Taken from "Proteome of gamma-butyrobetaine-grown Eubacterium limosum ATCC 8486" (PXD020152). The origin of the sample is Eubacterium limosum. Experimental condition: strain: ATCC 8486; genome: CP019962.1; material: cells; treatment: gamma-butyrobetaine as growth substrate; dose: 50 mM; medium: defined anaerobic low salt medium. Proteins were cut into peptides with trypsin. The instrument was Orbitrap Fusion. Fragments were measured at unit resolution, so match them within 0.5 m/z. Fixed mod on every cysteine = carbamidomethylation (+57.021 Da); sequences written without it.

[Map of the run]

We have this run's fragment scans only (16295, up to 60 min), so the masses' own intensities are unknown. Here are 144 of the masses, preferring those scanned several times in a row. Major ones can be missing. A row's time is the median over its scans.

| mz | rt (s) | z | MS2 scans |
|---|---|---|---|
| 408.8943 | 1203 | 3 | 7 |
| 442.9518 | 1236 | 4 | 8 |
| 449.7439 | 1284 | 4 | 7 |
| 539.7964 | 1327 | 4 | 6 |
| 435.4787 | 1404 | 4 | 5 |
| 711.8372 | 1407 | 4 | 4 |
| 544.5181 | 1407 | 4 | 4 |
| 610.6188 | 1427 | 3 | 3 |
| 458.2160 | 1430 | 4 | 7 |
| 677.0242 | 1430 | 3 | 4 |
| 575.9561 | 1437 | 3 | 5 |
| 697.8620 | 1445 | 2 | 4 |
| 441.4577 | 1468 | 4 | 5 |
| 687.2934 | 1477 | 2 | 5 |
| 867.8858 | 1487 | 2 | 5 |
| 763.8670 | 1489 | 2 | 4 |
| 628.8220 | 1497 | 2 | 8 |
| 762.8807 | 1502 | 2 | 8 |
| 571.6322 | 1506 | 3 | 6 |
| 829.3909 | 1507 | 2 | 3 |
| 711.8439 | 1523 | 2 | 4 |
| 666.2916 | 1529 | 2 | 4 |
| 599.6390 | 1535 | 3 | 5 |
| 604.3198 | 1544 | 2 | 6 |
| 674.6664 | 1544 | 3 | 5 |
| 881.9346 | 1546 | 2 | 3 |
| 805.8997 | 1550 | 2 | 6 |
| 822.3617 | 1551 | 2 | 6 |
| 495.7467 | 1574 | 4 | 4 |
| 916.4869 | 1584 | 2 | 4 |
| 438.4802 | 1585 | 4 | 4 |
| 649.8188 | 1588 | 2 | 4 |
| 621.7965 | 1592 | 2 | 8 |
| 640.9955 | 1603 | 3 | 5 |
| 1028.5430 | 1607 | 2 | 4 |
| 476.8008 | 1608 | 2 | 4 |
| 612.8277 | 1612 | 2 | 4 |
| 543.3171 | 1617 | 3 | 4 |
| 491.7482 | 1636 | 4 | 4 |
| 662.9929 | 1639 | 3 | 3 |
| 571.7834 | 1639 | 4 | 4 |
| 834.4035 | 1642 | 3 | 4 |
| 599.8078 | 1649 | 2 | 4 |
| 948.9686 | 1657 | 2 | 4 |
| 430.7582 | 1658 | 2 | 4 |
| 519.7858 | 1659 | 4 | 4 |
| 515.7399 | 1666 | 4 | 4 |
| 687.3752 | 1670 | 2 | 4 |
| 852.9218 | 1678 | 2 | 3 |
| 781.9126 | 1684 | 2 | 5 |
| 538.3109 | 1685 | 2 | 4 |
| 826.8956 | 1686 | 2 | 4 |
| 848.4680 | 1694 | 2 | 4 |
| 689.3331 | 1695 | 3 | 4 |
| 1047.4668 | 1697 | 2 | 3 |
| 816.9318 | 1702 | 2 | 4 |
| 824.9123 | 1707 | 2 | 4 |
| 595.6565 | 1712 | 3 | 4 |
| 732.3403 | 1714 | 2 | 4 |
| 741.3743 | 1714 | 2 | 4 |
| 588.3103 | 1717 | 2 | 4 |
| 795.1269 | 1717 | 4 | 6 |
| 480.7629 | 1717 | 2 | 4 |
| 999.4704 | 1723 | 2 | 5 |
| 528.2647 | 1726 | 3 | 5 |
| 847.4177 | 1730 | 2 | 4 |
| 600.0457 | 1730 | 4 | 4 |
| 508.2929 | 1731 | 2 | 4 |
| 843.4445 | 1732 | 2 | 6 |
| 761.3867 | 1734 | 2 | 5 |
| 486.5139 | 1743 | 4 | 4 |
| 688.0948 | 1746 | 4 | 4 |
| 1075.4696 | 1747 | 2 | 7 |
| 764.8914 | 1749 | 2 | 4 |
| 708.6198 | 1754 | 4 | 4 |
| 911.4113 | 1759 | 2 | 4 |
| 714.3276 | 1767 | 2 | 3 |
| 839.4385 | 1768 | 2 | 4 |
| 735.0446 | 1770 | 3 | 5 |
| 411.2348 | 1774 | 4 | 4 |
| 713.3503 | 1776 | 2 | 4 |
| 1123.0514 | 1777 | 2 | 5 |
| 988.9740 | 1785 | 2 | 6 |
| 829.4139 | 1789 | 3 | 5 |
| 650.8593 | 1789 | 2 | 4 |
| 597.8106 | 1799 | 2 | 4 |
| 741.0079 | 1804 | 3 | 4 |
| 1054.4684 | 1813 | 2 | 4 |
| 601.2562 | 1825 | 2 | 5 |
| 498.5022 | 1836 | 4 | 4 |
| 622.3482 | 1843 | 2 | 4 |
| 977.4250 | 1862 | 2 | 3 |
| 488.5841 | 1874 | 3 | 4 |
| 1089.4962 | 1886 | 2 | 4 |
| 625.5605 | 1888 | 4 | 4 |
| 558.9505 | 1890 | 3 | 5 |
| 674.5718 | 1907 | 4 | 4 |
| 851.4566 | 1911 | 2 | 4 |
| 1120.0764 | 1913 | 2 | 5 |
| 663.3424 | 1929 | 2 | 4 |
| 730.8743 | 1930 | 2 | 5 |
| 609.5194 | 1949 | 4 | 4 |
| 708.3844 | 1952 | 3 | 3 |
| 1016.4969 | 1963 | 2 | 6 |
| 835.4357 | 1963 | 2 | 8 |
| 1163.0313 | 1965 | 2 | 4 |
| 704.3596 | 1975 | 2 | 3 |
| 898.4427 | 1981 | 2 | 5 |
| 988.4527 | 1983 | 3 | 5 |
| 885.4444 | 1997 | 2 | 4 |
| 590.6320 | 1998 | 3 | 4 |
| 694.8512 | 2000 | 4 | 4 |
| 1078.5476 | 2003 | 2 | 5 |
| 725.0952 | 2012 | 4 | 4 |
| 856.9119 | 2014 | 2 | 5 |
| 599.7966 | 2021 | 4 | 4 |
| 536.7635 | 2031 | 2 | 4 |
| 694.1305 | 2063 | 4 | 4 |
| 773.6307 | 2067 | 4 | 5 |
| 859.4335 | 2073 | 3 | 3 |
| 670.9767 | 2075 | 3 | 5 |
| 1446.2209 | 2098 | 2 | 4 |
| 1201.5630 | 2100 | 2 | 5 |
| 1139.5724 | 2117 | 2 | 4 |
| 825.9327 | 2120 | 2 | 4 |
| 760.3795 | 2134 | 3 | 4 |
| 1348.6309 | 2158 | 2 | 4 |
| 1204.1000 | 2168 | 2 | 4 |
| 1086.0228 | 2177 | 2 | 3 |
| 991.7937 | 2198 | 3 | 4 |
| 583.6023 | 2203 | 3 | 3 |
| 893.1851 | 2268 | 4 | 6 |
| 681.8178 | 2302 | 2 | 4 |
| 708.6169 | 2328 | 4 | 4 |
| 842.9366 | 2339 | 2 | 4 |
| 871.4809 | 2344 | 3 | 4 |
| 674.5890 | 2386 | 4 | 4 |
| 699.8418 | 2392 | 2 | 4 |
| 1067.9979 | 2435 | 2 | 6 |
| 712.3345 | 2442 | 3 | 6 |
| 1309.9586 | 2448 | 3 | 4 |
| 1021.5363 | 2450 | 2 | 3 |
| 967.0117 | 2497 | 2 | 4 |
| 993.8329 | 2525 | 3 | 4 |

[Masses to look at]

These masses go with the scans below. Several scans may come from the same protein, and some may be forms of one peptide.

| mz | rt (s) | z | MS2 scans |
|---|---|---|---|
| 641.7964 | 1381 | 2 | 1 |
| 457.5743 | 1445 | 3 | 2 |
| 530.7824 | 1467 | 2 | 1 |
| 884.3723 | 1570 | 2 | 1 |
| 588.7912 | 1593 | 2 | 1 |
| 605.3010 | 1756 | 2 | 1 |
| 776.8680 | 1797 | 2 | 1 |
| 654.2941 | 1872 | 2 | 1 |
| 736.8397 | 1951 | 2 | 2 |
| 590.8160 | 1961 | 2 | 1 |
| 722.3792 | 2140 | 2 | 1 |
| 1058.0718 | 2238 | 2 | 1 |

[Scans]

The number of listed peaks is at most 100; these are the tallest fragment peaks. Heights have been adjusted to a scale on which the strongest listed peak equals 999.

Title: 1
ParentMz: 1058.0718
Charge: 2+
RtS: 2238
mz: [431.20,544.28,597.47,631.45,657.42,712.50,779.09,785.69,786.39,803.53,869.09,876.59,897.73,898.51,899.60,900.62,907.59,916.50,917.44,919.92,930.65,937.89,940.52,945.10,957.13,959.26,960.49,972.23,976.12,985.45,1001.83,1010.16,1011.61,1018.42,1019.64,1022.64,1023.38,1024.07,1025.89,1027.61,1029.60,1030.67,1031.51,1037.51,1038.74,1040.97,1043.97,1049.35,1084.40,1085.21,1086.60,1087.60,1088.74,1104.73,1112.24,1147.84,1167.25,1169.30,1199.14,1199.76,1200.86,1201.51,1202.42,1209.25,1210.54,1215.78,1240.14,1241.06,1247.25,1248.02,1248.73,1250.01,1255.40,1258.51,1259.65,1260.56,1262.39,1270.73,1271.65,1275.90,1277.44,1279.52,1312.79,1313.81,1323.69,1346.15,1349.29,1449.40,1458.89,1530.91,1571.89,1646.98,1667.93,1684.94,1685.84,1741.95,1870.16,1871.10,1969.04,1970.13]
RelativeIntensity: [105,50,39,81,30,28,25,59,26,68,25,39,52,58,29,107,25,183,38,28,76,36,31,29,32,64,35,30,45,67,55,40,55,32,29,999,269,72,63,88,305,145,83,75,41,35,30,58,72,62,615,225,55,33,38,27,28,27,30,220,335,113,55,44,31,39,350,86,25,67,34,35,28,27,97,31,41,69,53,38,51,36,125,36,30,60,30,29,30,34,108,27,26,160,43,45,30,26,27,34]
Fragment matches:
431.20 y4
657.42 y6
900.62 y8
1086.60 y10
1199.76 y11
1312.79 y12
1530.91 y14
803.53 b8
916.50 b9
1215.78 b12
1458.89 b14
1571.89 b15
1684.94 b16
1969.04 b19
898.51 b9-H2O
1667.93 b16-NH3
1029.60 y9 or b10
899.60 b9-H2O 13C
917.44 b9 13C
1087.60 y10 13C
1313.81 y12 13C
1685.84 b16 13C
1970.13 b19 13C
Likeliest peptide: VVTGLDSMILGEDQILGQVK
Reliability: near certain

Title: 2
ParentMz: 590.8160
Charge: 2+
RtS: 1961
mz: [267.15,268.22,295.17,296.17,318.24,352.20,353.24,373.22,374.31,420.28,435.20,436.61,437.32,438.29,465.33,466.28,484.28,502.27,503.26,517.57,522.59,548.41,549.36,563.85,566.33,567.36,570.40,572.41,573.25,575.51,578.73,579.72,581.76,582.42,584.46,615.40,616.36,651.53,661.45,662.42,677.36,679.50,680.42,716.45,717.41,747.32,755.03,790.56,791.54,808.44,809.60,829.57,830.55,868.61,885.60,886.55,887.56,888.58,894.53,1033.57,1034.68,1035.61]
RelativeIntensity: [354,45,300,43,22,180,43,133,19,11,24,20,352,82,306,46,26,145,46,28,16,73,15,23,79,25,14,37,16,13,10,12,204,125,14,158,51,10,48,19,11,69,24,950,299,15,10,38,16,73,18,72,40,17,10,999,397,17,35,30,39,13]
Fragment matches:
373.22 y3
502.27 y4
615.40 y5
716.45 y6
829.57 y7
886.55 y8
1033.57 y9
517.57 y9++
295.17 b2
352.20 b3
465.33 b4
566.33 b5
679.50 b6
808.44 b7
1034.68 b9
484.28 y4-H2O
548.41 b5-H2O
661.45 b6-H2O
790.56 b7-H2O
267.15 a2
437.32 a4
581.76 parent-H2O++
353.24 b3 13C
374.31 y3 13C
466.28 b4 13C
503.26 y4 13C
549.36 b5-H2O 13C
567.36 b5 13C
616.36 y5 13C
662.42 b6-H2O 13C
680.42 b6 13C
717.41 y6 13C
791.54 b7-H2O 13C
809.60 b7 13C
830.55 y7 13C
887.56 y8 13C
1035.61 b9 13C
Likeliest peptide: FFGITIEPEK
Reliability: near certain

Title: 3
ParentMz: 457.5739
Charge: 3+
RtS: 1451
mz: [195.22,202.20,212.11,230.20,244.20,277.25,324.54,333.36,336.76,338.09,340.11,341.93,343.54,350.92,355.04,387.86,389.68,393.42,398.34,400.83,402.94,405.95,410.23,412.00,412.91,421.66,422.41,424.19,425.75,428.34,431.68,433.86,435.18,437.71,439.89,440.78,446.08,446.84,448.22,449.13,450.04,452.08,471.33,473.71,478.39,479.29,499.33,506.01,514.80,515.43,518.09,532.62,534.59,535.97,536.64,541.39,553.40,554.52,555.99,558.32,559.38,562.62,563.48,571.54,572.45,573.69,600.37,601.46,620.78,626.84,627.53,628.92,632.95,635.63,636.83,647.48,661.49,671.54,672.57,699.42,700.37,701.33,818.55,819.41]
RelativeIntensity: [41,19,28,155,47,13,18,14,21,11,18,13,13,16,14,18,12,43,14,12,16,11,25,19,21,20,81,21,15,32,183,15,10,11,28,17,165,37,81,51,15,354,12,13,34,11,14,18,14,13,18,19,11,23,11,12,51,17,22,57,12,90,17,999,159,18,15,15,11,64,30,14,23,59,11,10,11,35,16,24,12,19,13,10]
Fragment matches:
244.20 y2
558.32 y5
671.54 y6
478.39 y8++
535.97 y9++
571.54 y10++
635.63 y11++
230.20 b2
553.40 b5
562.62 y10-H2O++
212.11 b2-H2O
554.52 b5 13C
559.38 y5 13C
672.57 y6 13C
Likeliest peptide: TQADHFINTVPK
Reliability: near certain

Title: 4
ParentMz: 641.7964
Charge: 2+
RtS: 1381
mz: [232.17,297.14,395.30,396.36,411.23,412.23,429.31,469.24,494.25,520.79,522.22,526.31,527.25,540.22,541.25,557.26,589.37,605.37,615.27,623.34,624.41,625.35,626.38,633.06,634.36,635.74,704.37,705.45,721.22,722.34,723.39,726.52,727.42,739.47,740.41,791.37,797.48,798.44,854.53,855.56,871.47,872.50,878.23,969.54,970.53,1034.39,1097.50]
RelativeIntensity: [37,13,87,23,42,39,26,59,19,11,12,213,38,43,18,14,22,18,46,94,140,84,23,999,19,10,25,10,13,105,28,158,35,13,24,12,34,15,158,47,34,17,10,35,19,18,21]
Fragment matches:
232.17 y2
395.30 y3
526.31 y4
726.52 y6
797.48 y7
854.53 y8
969.54 y9
1097.50 y11
429.31 b5
411.23 b5-H2O
469.24 b6-NH3
540.22 b7-NH3
740.41 b9-NH3
871.47 b10-NH3
633.06 parent-H2O++
396.36 y3 13C
527.25 y4 13C
541.25 b7-NH3 13C
727.42 y6 13C
798.44 y7 13C
855.56 y8 13C
872.50 b10-NH3 13C
970.53 y9 13C
Likeliest peptide: QGGADGATVMYGR
Reliability: near certain

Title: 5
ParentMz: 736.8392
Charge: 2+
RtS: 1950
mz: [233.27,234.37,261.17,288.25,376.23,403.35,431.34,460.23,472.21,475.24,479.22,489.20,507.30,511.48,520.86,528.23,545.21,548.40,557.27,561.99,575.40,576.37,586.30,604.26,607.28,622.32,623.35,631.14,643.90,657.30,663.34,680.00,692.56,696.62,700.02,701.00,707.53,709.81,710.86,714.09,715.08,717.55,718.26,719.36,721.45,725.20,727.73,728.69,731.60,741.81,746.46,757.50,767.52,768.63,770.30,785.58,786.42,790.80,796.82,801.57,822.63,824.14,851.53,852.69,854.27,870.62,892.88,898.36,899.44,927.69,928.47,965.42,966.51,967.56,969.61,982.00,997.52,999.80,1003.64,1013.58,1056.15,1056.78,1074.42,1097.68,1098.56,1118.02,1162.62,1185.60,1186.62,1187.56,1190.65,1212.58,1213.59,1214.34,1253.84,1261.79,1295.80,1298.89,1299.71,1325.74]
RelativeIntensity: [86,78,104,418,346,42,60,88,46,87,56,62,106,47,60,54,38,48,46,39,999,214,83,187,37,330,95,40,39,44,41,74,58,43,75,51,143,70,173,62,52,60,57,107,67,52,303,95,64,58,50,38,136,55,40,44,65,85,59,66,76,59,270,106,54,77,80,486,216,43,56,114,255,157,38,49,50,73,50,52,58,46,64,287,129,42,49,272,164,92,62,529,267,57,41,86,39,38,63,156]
Fragment matches:
288.25 y2
403.35 y3
460.23 y4
575.40 y5
851.53 y7
966.51 y8
1097.68 y9
1212.58 y10
1325.74 y11
663.34 y11++
261.17 b2
376.23 b3
507.30 b4
622.32 b5
898.36 b7
1013.58 b8
1185.60 b10
721.45 y6-NH3
489.20 b4-H2O
604.26 b5-H2O
233.27 a2
479.22 a4
727.73 parent-H2O++
576.37 y5 13C
623.35 b5 13C
852.69 y7 13C
899.44 b7 13C
967.56 y8 13C
1098.56 y9 13C
1186.62 b10 13C
1213.59 y10 13C
Likeliest peptide: FIDMDLYN[+0.9840]GDLR
Reliability: near certain

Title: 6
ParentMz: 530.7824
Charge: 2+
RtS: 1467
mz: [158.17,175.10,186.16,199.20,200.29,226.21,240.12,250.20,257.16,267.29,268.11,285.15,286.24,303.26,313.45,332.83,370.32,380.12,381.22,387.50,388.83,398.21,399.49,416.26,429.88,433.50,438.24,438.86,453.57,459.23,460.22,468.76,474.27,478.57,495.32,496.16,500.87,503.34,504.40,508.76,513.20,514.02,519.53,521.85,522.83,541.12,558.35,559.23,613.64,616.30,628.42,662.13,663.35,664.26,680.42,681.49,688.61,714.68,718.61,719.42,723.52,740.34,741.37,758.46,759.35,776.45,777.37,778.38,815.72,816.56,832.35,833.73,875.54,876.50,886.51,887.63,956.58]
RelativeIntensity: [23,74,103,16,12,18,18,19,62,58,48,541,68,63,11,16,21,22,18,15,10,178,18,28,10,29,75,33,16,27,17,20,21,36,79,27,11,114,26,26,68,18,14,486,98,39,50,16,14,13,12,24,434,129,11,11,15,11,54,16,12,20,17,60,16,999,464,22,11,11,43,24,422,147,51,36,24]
Fragment matches:
175.10 y1
303.26 y2
416.26 y3
503.34 y4
663.35 y5
776.45 y6
875.54 y7
186.16 b2
285.15 b3
558.35 b5
886.51 b8
267.29 b3-H2O
740.34 b7-H2O
257.16 a3
370.32 a4
398.21 b4 or y3-H2O
521.85 parent-H2O++
504.40 y4 13C
559.23 b5 13C
664.26 y5 13C
777.37 y6 13C
876.50 y7 13C
887.63 b8 13C
Likeliest peptide: NAVLCSIQR
Reliability: near certain

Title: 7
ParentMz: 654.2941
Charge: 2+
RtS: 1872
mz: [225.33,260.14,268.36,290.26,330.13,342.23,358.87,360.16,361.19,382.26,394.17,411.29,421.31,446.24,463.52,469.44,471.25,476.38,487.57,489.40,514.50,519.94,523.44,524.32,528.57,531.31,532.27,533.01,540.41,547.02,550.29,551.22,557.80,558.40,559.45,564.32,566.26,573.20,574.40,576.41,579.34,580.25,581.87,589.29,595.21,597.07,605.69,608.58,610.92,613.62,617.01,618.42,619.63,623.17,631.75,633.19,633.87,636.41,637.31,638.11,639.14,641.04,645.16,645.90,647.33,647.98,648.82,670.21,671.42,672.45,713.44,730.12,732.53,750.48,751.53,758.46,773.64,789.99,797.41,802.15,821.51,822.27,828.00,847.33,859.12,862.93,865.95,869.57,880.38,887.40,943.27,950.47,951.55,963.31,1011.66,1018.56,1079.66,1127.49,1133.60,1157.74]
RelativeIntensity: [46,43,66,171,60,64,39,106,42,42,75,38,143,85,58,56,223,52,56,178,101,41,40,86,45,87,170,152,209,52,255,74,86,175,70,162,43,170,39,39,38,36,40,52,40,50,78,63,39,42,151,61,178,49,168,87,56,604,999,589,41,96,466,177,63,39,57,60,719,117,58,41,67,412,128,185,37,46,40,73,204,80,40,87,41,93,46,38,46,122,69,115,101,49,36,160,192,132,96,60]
Fragment matches:
290.26 y2
421.31 y3
550.29 y4
637.31 y5
750.48 y6
821.51 y7
411.29 y7++
950.47 y8
1079.66 y9
558.40 b5
671.42 b6
758.46 b7
887.40 b8
1018.56 b9
1133.60 b10
732.53 y6-H2O
869.57 b8-H2O
540.41 y9++ or b5-H2O
645.16 parent-H2O++
551.22 y4 13C
559.45 b5 13C
672.45 b6 13C
751.53 y6 13C
Likeliest peptide: DIEEAISEMDR
Reliability: near certain

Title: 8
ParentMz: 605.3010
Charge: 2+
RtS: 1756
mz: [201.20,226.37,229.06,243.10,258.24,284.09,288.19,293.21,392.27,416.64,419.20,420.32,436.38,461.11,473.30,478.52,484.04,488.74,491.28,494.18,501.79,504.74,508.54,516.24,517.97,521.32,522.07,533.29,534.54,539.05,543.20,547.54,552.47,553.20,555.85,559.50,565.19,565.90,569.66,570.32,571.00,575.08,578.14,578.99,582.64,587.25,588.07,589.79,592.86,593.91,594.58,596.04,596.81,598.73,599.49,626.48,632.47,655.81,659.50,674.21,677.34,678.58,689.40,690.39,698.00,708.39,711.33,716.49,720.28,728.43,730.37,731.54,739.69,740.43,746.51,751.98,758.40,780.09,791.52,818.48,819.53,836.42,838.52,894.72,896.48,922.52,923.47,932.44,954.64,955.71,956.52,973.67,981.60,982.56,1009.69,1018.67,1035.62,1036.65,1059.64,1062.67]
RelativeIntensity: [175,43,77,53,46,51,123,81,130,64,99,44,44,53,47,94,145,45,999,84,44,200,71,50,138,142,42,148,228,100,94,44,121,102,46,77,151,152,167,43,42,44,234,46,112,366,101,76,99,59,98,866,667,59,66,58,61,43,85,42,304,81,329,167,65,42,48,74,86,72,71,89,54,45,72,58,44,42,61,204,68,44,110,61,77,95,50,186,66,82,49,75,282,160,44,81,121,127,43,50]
Fragment matches:
288.19 y2
419.20 y3
533.29 y4
632.47 y5
689.40 y6
818.48 y7
981.60 y8
491.28 y8++
229.06 b2
392.27 b3
521.32 b4
578.14 b5
677.34 b6
791.52 b7
922.52 b8
1035.62 b9
516.24 y4-NH3
201.20 a2
596.04 parent-H2O++
578.99 b5 13C
690.39 y6 13C
819.53 y7 13C
923.47 b8 13C
982.56 y8 13C
Likeliest peptide: DIYEGVNMIR
Reliability: near certain

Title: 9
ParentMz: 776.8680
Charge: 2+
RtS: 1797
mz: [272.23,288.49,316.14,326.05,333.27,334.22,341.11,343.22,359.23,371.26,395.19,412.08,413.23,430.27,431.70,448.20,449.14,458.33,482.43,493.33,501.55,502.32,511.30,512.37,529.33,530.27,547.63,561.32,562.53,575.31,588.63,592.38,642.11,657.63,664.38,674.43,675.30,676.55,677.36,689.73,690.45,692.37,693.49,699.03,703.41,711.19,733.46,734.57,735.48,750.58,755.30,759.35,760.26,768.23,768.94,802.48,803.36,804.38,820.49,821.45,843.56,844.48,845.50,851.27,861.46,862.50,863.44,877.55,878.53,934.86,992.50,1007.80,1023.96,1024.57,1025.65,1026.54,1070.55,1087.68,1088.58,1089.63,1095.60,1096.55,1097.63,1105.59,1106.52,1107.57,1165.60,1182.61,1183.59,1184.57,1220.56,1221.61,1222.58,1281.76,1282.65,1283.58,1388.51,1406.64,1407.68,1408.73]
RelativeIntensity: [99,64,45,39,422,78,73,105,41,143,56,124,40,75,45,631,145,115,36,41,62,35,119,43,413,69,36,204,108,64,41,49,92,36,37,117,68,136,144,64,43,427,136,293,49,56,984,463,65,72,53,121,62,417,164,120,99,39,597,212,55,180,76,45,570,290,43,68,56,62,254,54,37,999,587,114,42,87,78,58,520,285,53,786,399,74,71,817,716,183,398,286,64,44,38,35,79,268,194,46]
Fragment matches:
333.27 y2
448.20 y3
561.32 y4
676.55 y5
733.46 y6
861.46 y7
1024.57 y8
1095.60 y9
1182.61 y10
1281.76 y11
699.03 y12++
272.23 b3
371.26 b4
458.33 b5
529.33 b6
692.37 b7
820.49 b8
877.55 b9
992.50 b10
1105.59 b11
1220.56 b12
1406.64 b13
316.14 y2-NH3
843.56 y7-H2O
844.48 y7-NH3
1165.60 y10-NH3
511.30 b6-H2O
674.43 b7-H2O
802.48 b8-H2O
343.22 a4
664.38 a7
768.23 parent-H2O++
449.14 y3 13C
512.37 b6-H2O 13C
530.27 b6 13C
675.30 b7-H2O 13C
693.49 b7 13C
734.57 y6 13C
821.45 b8 13C
845.50 y7-NH3 13C
862.50 y7 13C
1025.65 y8 13C
1096.55 y9 13C
1106.52 b11 13C
1183.59 y10 13C
1221.61 b12 13C
1282.65 y11 13C
1407.68 b13 13C
Likeliest peptide: GVDVSAYQGDIDWK
Reliability: near certain

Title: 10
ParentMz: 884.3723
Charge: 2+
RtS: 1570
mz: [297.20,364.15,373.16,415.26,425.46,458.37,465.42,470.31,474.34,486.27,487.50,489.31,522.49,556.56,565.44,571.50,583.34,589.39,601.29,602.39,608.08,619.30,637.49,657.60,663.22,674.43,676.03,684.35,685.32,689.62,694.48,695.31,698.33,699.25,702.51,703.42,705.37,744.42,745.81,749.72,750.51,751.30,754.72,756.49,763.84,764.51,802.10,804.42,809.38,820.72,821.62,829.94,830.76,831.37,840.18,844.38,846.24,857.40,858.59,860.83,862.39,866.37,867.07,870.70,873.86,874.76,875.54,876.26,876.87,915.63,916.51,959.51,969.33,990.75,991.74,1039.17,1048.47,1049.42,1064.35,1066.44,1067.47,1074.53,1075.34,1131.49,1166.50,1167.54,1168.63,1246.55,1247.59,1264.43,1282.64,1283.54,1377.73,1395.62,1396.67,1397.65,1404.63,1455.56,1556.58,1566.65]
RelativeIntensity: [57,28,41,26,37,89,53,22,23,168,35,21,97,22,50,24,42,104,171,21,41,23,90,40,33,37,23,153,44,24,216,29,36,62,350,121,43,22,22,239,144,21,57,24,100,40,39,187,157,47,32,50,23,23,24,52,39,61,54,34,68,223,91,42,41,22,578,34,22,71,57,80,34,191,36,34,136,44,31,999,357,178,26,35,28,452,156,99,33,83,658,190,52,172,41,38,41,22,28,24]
Fragment matches: nothing assigned
Likeliest peptide: unidentified

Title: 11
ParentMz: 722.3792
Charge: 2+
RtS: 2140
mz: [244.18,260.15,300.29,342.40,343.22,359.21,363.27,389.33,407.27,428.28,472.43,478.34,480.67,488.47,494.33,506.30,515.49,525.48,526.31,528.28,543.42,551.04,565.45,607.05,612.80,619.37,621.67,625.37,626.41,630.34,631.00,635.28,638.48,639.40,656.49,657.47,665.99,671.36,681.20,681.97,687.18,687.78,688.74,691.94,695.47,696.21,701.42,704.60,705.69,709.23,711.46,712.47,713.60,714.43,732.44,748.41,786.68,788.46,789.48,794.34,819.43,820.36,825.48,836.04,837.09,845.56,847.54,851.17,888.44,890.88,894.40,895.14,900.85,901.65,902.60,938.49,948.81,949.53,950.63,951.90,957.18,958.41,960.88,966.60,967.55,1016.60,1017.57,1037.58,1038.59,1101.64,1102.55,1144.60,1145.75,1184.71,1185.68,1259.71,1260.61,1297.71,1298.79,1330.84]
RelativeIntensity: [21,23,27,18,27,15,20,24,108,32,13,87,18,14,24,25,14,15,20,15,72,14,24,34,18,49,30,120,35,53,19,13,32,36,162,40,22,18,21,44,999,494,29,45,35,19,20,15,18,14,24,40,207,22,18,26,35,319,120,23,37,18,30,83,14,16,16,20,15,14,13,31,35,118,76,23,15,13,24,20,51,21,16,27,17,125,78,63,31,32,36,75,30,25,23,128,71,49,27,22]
Fragment matches:
260.15 y2
407.27 y3
478.34 y4
625.37 y5
788.46 y6
901.65 y7
1016.60 y8
1144.60 y9
1259.71 y10
630.34 y10++
1330.84 y11
665.99 y11++
300.29 b3
428.28 b4
543.42 b5
656.49 b6
819.43 b7
966.60 b8
1037.58 b9
1184.71 b10
1297.71 b11
389.33 y3-H2O
526.31 b5-NH3
639.40 b6-NH3
938.49 a8
713.60 parent-H2O++
626.41 y5 13C
657.47 b6 13C
789.48 y6 13C
820.36 b7 13C
902.60 y7 13C
967.55 b8 13C
1017.57 y8 13C
1038.59 b9 13C
1145.75 y9 13C
1185.68 b10 13C
1260.61 y10 13C
1298.79 b11 13C
Likeliest peptide: LADQDIYFAFIK
Reliability: near certain

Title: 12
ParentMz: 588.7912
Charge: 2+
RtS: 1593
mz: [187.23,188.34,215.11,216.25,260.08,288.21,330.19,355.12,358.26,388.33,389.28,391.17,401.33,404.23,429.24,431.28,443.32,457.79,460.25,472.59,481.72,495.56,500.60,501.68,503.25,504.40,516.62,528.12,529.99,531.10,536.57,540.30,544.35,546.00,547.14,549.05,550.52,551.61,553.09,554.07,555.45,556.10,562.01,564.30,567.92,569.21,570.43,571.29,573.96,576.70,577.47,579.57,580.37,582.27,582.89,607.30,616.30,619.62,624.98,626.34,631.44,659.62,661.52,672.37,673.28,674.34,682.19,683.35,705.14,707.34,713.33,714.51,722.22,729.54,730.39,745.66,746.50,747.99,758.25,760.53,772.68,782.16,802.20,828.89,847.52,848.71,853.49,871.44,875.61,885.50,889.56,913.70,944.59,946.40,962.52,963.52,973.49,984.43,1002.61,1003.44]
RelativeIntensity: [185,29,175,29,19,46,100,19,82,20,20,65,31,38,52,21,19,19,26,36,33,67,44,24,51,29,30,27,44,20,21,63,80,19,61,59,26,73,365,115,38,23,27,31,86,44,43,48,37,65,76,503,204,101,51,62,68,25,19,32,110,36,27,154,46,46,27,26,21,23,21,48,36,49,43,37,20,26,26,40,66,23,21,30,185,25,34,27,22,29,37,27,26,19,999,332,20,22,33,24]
Fragment matches:
288.21 y2
401.33 y3
631.44 y5
760.53 y6
847.52 y7
962.52 y8
215.11 b2
330.19 b3
1002.61 b9
944.59 y8-H2O
871.44 b8-H2O
187.23 a2
579.57 parent-H2O++
848.71 y7 13C
963.52 y8 13C
1003.44 b9 13C
Likeliest peptide: TLDSEDDILR
Reliability: near certain

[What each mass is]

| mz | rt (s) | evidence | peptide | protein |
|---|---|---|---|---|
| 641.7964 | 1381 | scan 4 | QGGADGATVMYGR | Transcriptional regulator (A0AAC9QVA9) |
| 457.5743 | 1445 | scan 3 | TQADHFINTVPK | GH25 family lysozyme (A0AAC9QWC0) |
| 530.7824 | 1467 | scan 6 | NAVLCSIQR | Transcriptional regulator (A0AAC9QVA9) |
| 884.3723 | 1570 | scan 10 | not assigned | - |
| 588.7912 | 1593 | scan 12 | TLDSEDDILR | hemA |
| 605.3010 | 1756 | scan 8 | DIYEGVNMIR | hemA |
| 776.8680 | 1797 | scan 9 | GVDVSAYQGDIDWK | GH25 family lysozyme (A0AAC9QWC0) |
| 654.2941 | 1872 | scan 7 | DIEEAISEMDR | hemA |
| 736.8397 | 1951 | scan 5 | FIDMDLYN[+0.9840]GDLR | GH25 family lysozyme (A0AAC9QWC0) |
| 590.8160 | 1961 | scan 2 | FFGITIEPEK | Transcriptional regulator (A0AAC9QVA9) |
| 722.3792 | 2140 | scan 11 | LADQDIYFAFIK | GH25 family lysozyme (A0AAC9QWC0) |
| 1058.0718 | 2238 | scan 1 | VVTGLDSMILGEDQILGQVK | hemA |

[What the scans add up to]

- Scans 1, 7, 8 and 12: 4 peptides of Glutamyl-tRNA reductase (hemA, A0AAC9QUW7). These scans cover residues 100-119, 221-230, 277-287 and 391-400 of its 418 residues.
- Scans 2, 4 and 6: 3 peptides of Transcriptional regulator (B2M23_12845, A0AAC9QVA9). These scans cover residues 30-42, 52-61 and 74-82 of its 116 residues.
- Scans 3, 5, 9 and 11: 4 peptides of GH25 family lysozyme (B2M23_15480, A0AAC9QWC0). These scans cover residues 46-59, 61-72, 112-123 and 229-240 of its 247 residues.